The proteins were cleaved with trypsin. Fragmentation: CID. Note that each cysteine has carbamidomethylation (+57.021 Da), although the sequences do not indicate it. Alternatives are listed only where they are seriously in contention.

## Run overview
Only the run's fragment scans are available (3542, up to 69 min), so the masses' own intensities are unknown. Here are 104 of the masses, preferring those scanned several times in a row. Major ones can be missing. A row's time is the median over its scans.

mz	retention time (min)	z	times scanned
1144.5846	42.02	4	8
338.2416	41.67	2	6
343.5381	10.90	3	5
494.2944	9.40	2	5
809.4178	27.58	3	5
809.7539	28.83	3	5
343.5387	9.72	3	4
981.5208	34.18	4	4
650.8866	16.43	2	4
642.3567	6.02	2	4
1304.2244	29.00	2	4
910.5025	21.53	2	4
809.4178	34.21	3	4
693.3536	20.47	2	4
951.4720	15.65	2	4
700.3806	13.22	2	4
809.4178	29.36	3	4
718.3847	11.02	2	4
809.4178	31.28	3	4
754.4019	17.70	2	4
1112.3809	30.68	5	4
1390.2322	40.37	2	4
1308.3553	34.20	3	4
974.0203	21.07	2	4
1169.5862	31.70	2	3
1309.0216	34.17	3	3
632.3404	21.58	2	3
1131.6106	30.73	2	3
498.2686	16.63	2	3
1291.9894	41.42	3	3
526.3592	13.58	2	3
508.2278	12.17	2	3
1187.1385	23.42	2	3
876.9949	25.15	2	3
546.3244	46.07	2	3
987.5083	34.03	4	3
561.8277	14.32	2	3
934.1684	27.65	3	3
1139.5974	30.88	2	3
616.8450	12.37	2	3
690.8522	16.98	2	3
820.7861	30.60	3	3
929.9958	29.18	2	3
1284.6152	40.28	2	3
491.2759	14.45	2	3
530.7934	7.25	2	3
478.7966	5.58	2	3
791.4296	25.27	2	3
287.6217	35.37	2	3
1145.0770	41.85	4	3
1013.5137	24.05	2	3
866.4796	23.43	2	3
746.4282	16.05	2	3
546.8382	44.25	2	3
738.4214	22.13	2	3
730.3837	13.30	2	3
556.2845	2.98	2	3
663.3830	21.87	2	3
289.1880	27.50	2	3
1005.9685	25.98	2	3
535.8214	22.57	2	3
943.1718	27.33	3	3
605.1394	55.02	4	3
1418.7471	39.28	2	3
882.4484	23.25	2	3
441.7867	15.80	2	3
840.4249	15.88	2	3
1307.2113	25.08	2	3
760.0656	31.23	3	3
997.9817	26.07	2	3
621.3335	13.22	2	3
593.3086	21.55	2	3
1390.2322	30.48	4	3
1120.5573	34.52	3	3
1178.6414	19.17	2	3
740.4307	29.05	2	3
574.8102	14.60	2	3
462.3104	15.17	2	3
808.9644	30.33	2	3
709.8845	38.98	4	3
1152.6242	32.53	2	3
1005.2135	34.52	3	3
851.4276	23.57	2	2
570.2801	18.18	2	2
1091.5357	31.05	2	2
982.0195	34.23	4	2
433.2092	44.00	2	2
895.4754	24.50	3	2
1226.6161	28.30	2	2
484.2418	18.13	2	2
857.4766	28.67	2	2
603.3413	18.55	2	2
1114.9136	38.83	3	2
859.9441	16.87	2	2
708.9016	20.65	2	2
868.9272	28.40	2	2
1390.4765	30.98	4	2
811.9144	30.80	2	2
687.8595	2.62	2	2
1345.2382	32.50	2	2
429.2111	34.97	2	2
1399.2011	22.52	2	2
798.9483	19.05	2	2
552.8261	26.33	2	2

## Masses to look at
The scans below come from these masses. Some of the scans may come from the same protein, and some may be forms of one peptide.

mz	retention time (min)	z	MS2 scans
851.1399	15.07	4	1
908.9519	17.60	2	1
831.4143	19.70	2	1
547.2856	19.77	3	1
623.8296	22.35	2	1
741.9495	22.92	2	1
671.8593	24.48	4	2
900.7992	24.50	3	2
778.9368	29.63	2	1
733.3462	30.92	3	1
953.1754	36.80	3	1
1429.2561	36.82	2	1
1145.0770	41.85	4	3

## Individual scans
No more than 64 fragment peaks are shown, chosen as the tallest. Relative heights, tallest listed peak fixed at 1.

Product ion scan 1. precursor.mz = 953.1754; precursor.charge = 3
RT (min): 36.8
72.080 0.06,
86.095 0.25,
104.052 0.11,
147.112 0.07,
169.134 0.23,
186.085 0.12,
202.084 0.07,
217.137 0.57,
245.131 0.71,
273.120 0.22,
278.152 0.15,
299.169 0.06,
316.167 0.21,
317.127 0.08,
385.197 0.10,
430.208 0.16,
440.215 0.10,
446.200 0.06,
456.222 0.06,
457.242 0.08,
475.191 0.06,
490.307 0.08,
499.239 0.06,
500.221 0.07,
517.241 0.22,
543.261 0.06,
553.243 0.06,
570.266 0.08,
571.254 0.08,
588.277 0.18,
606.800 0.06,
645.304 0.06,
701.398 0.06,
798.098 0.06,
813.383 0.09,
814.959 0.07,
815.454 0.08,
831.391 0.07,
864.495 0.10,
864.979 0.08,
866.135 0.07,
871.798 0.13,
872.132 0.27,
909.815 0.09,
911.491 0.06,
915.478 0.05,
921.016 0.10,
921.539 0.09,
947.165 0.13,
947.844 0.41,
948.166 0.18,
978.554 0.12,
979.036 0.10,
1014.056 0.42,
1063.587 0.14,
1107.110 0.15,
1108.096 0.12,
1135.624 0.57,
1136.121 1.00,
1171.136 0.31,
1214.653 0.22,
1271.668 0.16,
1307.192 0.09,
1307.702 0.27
Candidate sequences:
1. LMANSAGSVADLVEVGIRVEGLADVIMK [very strong]
Ions assigned: y1+ = 147.112, y2+ = 278.152, y4+ = 490.307, y15++ = 814.959, y16++ = 864.495, y17++ = 921.016, y19++ = 1014.056, y20++ = 1063.587, y21++ = 1107.110, y22++ = 1135.624, y23++ = 1171.136, y24++ = 1214.653, y25++ = 1271.668, y26++ = 1307.192, y26+++ = 871.798, y27+++ = 915.478, b2+ = 245.131, b3+ = 316.167, b4+ = 430.208, b5+ = 517.241, b6+ = 588.277, b7+ = 645.304, b9+ = 831.391, b5-NH3+ = 500.221, b6-H2O+ = 570.266, b6-NH3+ = 571.254, b9-H2O+ = 813.383, a2+ = 217.137, prec-H2O+++ = 947.165, AN internal = 186.085, ANS internal = 273.120, MAN internal = 317.127, Imm-V = 72.080, Imm-L/I = 86.095, Imm-M = 104.052, y15++ iso1 = 815.454, y26+++ iso1 = 872.132, y22++ iso1 = 1136.121

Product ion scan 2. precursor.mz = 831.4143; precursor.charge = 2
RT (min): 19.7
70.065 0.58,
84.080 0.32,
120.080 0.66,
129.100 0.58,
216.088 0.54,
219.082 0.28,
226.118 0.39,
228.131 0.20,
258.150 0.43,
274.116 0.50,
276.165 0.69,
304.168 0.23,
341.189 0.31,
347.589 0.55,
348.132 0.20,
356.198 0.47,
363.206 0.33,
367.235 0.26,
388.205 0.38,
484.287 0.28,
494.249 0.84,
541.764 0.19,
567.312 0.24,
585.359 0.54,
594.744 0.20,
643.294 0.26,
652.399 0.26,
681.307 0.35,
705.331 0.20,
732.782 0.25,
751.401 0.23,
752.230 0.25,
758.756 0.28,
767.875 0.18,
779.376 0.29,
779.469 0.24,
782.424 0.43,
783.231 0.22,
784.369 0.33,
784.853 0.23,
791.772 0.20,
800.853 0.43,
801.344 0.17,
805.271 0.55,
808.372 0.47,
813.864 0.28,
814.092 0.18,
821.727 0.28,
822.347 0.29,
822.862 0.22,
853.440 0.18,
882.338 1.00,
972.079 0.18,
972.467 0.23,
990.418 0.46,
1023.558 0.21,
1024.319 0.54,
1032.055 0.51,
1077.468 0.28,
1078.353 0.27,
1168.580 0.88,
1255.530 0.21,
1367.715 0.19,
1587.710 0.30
Candidate sequences:
1. MSFKPVYSDVPIEK + a sodium ion in place of a proton (+21.982 Da) (site open) [weak]
Ions assigned: y5+ = 585.359, y8+ = 972.467, y10+ = 1168.580, b2+ = 219.082, b4+ = 494.249, b7+ = 853.440, b9+ = 1077.468, y2-H2O+ = 258.150, y6-NH3+ = 705.331, b3-H2O+ = 348.132, SFK internal = 363.206, Imm-P = 70.065, Imm-K-NH3 = 84.080, Imm-F = 120.080

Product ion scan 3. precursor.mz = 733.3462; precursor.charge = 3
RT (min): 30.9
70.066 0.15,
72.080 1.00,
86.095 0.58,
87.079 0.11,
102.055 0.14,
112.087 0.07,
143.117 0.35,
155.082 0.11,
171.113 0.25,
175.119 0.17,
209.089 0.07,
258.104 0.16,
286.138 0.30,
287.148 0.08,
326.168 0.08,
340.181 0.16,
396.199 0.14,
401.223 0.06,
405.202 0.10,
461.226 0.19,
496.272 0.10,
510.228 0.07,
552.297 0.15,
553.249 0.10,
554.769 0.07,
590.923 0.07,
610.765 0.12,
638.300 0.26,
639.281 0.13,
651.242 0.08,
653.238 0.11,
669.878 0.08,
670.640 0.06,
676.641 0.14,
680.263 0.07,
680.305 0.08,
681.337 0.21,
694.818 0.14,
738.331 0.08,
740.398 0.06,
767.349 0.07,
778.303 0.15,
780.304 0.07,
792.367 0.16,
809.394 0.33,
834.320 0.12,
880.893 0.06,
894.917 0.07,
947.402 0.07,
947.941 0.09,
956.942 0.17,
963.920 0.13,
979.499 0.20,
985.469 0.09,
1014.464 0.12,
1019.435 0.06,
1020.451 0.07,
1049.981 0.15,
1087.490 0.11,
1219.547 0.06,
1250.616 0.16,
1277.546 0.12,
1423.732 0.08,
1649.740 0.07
Candidate sequences: unassigned

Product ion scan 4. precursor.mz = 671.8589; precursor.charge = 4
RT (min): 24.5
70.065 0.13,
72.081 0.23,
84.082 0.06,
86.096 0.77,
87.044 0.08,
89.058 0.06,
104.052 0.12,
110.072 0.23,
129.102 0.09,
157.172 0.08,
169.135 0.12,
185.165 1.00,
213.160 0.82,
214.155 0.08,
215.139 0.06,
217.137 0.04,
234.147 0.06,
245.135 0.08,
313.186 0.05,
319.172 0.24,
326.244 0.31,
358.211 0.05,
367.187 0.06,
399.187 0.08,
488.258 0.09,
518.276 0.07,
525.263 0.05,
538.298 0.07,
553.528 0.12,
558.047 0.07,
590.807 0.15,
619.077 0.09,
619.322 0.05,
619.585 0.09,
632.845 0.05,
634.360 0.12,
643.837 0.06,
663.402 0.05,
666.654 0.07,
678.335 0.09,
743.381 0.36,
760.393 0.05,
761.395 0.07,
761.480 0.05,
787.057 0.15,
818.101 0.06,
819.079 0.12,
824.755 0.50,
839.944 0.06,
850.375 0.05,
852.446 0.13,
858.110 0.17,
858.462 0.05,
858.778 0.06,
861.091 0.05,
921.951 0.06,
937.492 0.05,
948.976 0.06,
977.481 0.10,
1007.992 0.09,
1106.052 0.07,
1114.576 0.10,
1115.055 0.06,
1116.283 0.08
Candidate sequences:
1. IVLMPVHTDADIDKIQLEIQAGSR, carrying a sodium ion in place of a proton (+21.982 Da) at an undetermined site [weak]
Ions assigned: y3+ = 319.172, y5+ = 518.276, y11++ = 632.845, y15++ = 839.944, y20++ = 1114.576, y20+++ = 743.381, y21+++ = 787.057, y22+++ = 824.755, b2+ = 213.160, b3+ = 326.244, y18-NH3++ = 1007.992, y20-NH3++ = 1106.052, a2+ = 185.165, IQA internal = 313.186, Imm-P = 70.065, Imm-V = 72.081, Imm-K-NH3 = 84.082, Imm-L/I = 86.096, Imm-M = 104.052, Imm-H = 110.072

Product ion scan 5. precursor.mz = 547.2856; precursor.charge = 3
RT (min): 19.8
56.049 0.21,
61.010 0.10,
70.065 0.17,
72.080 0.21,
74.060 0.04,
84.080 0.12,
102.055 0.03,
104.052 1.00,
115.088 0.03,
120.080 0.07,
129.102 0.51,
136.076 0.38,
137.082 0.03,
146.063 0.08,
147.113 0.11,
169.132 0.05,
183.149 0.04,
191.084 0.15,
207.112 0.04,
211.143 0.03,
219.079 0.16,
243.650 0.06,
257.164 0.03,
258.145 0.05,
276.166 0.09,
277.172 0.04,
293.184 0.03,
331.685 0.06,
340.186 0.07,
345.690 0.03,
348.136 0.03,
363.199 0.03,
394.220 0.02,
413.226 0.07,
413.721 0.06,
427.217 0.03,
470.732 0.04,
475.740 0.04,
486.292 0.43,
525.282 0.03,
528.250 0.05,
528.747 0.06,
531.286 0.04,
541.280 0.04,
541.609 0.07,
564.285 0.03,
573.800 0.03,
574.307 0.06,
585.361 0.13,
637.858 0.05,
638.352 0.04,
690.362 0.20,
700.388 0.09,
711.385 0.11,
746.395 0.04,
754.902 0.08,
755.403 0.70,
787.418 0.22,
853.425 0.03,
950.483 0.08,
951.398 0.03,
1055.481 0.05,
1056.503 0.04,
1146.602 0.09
Candidate sequences:
1. MSFKPVYSDVPIEK [very strong]
Ions assigned: y1+ = 147.113, y1++ = 74.060, y4+ = 486.292, y4++ = 243.650, y5+ = 585.361, y5++ = 293.184, y6+ = 700.388, y7+ = 787.418, y8+ = 950.483, y8++ = 475.740, y9++ = 525.282, y10+ = 1146.602, y10++ = 573.800, y11++ = 637.858, y12++ = 711.385, y13++ = 754.902, b2+ = 219.079, b6+ = 690.362, b6++ = 345.690, b7+ = 853.425, b7++ = 427.217, b8++ = 470.732, b9+ = 1055.481, b9++ = 528.250, y1-H2O+ = 129.102, y2-H2O+ = 258.145, y13-NH3++ = 746.395, b3-H2O+ = 348.136, a2+ = 191.084, prec-H2O+++ = 541.280, prec-NH3+++ = 541.609, PI-CO internal = 183.149, PI internal = 211.143, PIE internal = 340.186, SFK internal = 363.199, Imm-P = 70.065, Imm-V = 72.080, Imm-K-NH3 = 84.080, Imm-E = 102.055, Imm-M = 104.052, Imm-F = 120.080, Imm-Y = 136.076, b9++ iso1 = 528.747

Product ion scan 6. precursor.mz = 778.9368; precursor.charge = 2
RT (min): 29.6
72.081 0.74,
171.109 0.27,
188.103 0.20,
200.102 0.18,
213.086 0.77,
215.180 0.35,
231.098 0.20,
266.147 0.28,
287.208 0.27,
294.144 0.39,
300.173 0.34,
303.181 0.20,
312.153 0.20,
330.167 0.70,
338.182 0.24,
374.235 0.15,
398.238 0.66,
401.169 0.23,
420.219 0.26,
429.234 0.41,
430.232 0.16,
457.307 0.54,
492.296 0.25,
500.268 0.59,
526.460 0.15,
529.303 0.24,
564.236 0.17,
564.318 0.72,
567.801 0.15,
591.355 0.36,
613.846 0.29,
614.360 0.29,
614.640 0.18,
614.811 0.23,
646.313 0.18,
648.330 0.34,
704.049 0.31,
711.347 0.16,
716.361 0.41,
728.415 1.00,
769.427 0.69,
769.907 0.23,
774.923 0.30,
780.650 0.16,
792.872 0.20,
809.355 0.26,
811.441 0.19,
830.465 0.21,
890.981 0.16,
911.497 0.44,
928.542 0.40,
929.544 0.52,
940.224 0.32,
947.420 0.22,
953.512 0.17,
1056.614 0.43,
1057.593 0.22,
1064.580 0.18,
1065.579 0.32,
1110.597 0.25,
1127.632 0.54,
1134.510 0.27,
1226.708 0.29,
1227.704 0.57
Candidate sequences:
1. [Carbamyl]-STVVAQSLHVFGLR [moderate]
Ions assigned: y4+ = 492.296, y5+ = 591.355, y6+ = 728.415, y8+ = 928.542, y9+ = 1056.614, y10+ = 1127.632, y10++ = 564.318, y11+ = 1226.708, y11++ = 613.846, b4+ = 430.232, b7+ = 716.361, b10+ = 1065.579, y8-NH3+ = 911.497, y10-NH3+ = 1110.597, b8-H2O+ = 811.441, SLH internal = 338.182, Imm-V = 72.081

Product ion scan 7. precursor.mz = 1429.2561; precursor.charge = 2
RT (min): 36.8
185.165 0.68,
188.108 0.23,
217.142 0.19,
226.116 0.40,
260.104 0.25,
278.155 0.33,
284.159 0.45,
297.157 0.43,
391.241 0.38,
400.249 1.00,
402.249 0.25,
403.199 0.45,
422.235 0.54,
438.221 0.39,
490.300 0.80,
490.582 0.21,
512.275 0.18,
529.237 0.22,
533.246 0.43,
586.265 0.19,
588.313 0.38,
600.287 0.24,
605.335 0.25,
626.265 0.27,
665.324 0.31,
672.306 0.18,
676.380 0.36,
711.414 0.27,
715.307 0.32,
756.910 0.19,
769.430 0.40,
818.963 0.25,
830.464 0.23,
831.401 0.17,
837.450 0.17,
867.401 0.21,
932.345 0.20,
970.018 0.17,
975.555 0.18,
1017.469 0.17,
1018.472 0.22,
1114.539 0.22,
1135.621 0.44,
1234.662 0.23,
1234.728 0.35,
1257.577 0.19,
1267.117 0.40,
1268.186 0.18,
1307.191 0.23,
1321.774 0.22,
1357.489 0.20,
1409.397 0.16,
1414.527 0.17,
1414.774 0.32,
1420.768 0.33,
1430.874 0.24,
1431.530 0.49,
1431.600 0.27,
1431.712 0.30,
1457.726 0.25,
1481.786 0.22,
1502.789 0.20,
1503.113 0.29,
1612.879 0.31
Same neutral mass as scan 1, at another charge and at about the same time. Shared peaks include scan 1's b9+, y2+, y4+, y22++ and y26++.
Candidate sequences:
1. LMANSAGSVADLVEVGIRVEGLADVIMK [strong]
Ions assigned: y2+ = 278.155, y3+ = 391.241, y4+ = 490.300, y5+ = 605.335, y6+ = 676.380, y22++ = 1135.621, y26++ = 1307.191, b9+ = 831.401, b11+ = 1017.469, b15+ = 1457.726, y5-NH3+ = 588.313, y18-NH3++ = 970.018, b8-NH3+ = 715.307, prec-NH3++ = 1420.768

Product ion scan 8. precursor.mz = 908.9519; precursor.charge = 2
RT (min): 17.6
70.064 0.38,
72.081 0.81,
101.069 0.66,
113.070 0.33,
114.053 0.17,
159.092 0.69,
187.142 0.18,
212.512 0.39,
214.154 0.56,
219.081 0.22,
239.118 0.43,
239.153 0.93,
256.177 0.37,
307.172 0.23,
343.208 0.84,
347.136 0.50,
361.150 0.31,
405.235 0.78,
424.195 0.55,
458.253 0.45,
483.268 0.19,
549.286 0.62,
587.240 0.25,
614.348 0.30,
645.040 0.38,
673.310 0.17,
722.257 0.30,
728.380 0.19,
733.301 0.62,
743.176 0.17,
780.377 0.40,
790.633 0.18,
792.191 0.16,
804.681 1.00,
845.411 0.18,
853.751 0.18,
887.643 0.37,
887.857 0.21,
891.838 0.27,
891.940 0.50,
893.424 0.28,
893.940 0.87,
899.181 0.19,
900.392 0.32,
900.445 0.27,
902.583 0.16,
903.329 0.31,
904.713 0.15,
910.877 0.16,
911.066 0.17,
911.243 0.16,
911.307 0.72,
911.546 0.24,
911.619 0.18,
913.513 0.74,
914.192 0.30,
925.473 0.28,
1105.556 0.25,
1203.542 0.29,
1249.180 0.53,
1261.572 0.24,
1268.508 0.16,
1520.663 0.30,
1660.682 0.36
Candidate sequences: none found

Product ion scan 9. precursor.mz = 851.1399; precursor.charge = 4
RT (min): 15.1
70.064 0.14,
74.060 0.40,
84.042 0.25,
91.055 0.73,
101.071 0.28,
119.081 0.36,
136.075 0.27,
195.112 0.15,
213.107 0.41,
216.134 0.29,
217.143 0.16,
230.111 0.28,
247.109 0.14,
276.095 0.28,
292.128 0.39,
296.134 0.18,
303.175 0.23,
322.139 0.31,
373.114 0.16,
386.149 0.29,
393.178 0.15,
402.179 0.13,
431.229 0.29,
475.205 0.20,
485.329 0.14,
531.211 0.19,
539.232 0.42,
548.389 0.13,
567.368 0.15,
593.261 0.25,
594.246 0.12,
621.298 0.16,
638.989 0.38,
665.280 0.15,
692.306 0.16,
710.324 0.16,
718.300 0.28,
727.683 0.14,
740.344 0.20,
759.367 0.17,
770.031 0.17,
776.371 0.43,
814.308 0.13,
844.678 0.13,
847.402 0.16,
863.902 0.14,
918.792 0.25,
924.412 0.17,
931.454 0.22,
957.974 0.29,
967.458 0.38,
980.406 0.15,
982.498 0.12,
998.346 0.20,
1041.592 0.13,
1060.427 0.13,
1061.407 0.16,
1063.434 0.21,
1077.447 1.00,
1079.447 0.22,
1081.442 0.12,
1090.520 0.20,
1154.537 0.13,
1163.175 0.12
Candidate sequences:
1. SKDLNSCEEKVQVVTGSAYTQPCQTCQQR [strong]
Ions assigned: y2+ = 303.175, y3+ = 431.229, y4++ = 296.134, y5+ = 692.306, y7+ = 980.406, y8+ = 1077.447, y8++ = 539.232, b2+ = 216.134, b9+ = 1063.434, b13++ = 759.367, b17++ = 931.454, b17+++ = 621.298, y6-NH3++ = 402.179, y8-NH3+ = 1060.427, y9-H2O++ = 594.246, b18-H2O++ = 957.974, b20-NH3++ = 1090.520, b21-NH3++ = 1154.537, SAY internal = 322.139, QPC internal = 386.149, YTQ internal = 393.178, Imm-P = 70.064, Imm-T = 74.060, Imm-Q = 101.071, Imm-Y = 136.075

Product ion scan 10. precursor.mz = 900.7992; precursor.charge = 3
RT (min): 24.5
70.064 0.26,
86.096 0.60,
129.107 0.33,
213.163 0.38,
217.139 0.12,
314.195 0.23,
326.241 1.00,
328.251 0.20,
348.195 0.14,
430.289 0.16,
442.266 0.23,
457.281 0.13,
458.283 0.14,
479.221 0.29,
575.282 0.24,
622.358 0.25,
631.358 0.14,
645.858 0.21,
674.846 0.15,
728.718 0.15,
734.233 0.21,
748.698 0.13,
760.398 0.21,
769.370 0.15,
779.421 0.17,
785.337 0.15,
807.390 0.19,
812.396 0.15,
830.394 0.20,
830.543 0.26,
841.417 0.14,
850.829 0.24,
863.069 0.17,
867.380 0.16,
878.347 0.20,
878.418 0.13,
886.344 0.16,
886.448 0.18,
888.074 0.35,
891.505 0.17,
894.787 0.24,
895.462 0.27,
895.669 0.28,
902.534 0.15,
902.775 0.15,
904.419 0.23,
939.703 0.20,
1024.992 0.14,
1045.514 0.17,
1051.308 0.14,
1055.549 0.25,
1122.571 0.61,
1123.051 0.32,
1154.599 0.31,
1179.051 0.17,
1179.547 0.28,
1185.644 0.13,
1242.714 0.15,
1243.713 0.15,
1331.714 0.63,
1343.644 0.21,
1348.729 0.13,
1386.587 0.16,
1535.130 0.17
Candidate sequences:
1. IVLMPVHTDADIDKIQLEIQAGSR + a calcium ion in place of two protons (+37.947 Da) (site open) [weak]
Ions assigned: y6+ = 631.358, y7+ = 760.398, y11+ = 1242.714, y14++ = 812.396, y20++ = 1122.571, b2+ = 213.163, b3+ = 326.241, b4+ = 457.281, b8+ = 891.505, b12+ = 1343.644, y21-H2O++ = 1179.051, y21-NH3++ = 1179.547, b15-H2O++ = 841.417, prec-H2O+++ = 894.787, Imm-P = 70.064, Imm-L/I = 86.096, y11+ iso1 = 1243.713

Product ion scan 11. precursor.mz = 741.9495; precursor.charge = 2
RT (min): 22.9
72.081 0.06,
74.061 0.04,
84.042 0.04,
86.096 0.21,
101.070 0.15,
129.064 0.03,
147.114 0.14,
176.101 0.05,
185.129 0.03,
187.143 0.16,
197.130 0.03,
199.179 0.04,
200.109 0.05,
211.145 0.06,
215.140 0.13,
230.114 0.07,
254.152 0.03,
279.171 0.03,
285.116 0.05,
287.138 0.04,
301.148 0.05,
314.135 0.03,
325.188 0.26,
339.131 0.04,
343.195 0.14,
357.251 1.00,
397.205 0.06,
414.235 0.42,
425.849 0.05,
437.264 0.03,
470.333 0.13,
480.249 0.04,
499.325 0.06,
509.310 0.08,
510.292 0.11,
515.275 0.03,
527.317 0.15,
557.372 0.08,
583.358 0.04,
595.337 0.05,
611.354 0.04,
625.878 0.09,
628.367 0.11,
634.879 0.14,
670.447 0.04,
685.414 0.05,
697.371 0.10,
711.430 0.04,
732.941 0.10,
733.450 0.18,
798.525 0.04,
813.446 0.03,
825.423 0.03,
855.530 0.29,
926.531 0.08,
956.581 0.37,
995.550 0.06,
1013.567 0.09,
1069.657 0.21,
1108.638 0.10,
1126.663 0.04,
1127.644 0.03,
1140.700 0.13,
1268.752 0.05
Candidate sequences:
1. LTQALTGQLSIPIK [very strong]
Ions assigned: y1+ = 147.114, y3+ = 357.251, y4+ = 470.333, y5+ = 557.372, y6+ = 670.447, y8+ = 855.530, y9+ = 956.581, y10+ = 1069.657, y11+ = 1140.700, y12+ = 1268.752, y12++ = 634.879, y13++ = 685.414, b2+ = 215.140, b3+ = 343.195, b4+ = 414.235, b5+ = 527.317, b6+ = 628.367, b8+ = 813.446, b9+ = 926.531, b10+ = 1013.567, b11+ = 1126.663, y12-H2O++ = 625.878, b2-H2O+ = 197.130, b3-H2O+ = 325.188, b4-NH3+ = 397.205, b5-H2O+ = 509.310, b5-NH3+ = 510.292, b10-H2O+ = 995.550, b11-H2O+ = 1108.638, a2+ = 187.143, a5+ = 499.325, prec-H2O++ = 732.941, AL internal = 185.129, IP internal = 211.145, TQ internal = 230.114, TQA internal = 301.148, Imm-T = 74.061, Imm-L/I = 86.096, Imm-Q = 101.070

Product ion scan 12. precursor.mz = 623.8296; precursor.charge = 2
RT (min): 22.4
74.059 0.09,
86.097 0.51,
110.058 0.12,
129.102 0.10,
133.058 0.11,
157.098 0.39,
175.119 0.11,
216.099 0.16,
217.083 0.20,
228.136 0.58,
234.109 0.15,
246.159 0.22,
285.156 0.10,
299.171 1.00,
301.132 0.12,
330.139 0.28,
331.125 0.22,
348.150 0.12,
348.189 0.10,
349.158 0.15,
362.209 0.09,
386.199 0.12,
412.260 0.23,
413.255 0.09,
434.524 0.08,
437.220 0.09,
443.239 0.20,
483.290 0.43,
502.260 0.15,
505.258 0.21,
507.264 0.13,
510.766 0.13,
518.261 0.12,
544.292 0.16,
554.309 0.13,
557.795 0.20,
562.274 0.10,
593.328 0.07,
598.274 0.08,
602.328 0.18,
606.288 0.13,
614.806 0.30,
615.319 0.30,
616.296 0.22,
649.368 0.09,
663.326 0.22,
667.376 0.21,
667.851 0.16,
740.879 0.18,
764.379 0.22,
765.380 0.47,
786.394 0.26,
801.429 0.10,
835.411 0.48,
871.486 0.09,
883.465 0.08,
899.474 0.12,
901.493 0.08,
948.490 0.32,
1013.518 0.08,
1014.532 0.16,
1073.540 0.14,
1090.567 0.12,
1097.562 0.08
Candidate sequences:
1. [Carbamyl]-IAALATTGQMAR [strong]
Ions assigned: y1+ = 175.119, y2+ = 246.159, y4+ = 505.258, y5+ = 562.274, y6+ = 663.326, y7+ = 764.379, y8+ = 835.411, y9+ = 948.490, y11+ = 1090.567, b1+ = 157.098, b2+ = 228.136, b3+ = 299.171, b4+ = 412.260, b5+ = 483.290, y11-NH3+ = 1073.540, b7-H2O+ = 667.376, a1+ = 129.102, prec-NH3++ = 615.319, Imm-T = 74.059, Imm-L/I = 86.097

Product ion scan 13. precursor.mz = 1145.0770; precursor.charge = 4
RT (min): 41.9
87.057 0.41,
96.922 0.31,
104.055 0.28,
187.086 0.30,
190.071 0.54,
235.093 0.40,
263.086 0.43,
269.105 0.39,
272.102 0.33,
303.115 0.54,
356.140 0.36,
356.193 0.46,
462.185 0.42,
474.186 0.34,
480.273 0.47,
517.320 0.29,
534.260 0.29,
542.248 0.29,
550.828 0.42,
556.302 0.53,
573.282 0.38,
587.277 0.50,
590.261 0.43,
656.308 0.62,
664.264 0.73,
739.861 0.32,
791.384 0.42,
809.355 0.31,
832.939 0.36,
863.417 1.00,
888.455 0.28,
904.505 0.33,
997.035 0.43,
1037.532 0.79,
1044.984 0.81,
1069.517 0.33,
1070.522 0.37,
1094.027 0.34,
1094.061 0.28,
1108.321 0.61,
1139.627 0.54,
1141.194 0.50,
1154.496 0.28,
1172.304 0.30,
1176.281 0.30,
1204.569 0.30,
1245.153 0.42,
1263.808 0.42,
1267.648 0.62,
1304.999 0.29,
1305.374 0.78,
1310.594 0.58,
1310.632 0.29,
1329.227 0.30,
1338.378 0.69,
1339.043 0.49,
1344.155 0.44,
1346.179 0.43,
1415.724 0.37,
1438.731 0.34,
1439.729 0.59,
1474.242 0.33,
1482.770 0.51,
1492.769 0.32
Candidate sequences:
1. MMACAVIFETRPALALITTIANVAMKESNMQVASFVYSHMK selected as M+2 [strong]
Ions assigned: y9+ = 1069.517, y19++ = 1094.027, y21+++ = 791.384, y24++ = 1344.155, y27++ = 1492.769, b2+ = 263.086, b6+ = 664.264, b10+ = 1154.496, b11+ = 1310.594, b13++ = 739.861, b16++ = 888.455, b27++ = 1474.242, b19-NH3++ = 1037.532, b20-NH3++ = 1094.061, a2+ = 235.093, ACA internal = 303.115, SHM internal = 356.140, ANVA internal = 356.193, Imm-N = 87.057, Imm-M = 104.055, y9+ iso1 = 1070.522

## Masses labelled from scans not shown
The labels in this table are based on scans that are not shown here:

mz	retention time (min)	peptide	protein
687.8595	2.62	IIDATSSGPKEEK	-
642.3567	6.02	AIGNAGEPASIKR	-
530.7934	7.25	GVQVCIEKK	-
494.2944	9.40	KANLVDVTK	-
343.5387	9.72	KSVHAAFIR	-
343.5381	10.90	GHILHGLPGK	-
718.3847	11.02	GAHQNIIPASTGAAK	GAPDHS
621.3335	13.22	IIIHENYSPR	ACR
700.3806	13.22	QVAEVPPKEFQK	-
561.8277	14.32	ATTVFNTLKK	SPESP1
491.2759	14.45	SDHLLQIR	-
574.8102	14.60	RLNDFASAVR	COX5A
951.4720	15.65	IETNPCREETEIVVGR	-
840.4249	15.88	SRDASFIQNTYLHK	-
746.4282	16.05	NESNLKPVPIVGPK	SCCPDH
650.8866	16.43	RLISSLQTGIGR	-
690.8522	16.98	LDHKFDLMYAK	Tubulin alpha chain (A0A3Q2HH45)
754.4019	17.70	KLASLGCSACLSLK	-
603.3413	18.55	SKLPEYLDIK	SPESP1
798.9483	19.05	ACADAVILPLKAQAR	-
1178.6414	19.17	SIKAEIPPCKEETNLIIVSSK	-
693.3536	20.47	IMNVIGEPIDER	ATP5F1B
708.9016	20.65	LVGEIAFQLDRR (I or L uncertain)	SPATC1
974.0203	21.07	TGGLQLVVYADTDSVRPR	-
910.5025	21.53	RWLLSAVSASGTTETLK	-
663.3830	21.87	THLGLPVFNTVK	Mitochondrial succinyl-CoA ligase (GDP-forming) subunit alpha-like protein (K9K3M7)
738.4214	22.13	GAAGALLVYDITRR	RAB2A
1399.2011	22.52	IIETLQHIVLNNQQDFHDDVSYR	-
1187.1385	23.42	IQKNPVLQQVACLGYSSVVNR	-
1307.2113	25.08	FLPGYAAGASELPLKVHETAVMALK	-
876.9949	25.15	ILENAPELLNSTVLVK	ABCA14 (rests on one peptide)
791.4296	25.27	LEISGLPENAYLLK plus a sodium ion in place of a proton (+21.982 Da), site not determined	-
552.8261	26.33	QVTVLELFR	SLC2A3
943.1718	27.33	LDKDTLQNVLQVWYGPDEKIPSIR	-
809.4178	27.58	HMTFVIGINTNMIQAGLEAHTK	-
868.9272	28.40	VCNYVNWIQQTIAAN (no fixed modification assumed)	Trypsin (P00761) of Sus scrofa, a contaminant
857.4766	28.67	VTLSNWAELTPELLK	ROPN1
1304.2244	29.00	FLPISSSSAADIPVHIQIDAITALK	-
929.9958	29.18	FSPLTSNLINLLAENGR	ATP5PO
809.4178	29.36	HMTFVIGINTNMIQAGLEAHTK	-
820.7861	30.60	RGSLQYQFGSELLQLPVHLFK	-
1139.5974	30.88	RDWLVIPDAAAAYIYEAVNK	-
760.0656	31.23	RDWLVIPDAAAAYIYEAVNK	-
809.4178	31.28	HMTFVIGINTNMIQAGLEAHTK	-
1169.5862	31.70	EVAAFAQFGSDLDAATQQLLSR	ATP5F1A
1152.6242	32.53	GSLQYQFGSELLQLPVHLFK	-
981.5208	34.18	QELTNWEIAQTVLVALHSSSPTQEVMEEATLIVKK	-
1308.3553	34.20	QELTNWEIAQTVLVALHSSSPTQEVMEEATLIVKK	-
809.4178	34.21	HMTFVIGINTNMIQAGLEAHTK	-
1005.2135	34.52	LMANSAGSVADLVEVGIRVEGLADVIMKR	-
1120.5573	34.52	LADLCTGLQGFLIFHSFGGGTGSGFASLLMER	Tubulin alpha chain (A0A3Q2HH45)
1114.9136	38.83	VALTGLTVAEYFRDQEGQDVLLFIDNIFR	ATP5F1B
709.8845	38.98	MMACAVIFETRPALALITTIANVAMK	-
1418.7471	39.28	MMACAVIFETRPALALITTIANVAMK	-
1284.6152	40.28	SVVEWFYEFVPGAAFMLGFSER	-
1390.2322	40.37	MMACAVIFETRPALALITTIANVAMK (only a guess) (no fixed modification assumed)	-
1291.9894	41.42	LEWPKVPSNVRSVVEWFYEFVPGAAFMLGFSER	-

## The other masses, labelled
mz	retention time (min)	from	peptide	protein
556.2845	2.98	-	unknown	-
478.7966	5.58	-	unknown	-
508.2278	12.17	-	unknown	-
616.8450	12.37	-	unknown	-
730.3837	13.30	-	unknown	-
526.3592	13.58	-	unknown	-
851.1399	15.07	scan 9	SKDLNSCEEKVQVVTGSAYTQPCQTCQQR	-
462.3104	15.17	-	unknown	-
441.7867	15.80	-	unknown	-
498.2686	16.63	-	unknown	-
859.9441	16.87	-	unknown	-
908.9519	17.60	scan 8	unknown	-
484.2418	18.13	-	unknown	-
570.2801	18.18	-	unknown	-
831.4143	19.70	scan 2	MSFKPVYSDVPIEK and a sodium ion in place of a proton (+21.982 Da), position not fixed by the fragments (only a guess)	-
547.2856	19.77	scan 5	MSFKPVYSDVPIEK	-
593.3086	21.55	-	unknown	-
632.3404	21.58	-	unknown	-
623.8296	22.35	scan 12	[Carbamyl]-IAALATTGQMAR	-
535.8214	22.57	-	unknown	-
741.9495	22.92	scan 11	LTQALTGQLSIPIK	-
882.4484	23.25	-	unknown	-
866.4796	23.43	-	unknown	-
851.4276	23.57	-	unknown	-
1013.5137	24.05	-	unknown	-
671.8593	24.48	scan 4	IVLMPVHTDADIDKIQLEIQAGSR + a sodium ion in place of a proton (+21.982 Da) (site open) (only a guess)	-
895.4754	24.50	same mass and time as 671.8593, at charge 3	IVLMPVHTDADIDKIQLEIQAGSR + a sodium ion in place of a proton (+21.982 Da) (site open) (only a guess)	-
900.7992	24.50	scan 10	IVLMPVHTDADIDKIQLEIQAGSR plus a calcium ion in place of two protons (+37.947 Da), site not determined (only a guess)	-
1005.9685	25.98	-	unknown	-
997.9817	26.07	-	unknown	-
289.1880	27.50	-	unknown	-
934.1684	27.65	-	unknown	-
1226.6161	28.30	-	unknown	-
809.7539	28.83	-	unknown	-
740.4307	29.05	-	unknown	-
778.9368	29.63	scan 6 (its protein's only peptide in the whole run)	[Carbamyl]-STVVAQSLHVFGLR (uncertain)	CFAP57, if the peptide is right (rests on one peptide)
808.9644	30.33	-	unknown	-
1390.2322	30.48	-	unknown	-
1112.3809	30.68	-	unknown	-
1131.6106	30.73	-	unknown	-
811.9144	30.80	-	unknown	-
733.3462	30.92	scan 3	unknown	-
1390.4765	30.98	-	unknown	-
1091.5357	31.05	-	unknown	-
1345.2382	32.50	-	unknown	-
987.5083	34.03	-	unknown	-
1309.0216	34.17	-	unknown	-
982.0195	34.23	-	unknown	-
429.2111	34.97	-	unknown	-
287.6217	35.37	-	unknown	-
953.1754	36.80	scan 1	LMANSAGSVADLVEVGIRVEGLADVIMK	-
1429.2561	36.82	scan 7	LMANSAGSVADLVEVGIRVEGLADVIMK	-
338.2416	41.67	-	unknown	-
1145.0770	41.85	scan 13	MMACAVIFETRPALALITTIANVAMKESNMQVASFVYSHMK selected as M+2	-
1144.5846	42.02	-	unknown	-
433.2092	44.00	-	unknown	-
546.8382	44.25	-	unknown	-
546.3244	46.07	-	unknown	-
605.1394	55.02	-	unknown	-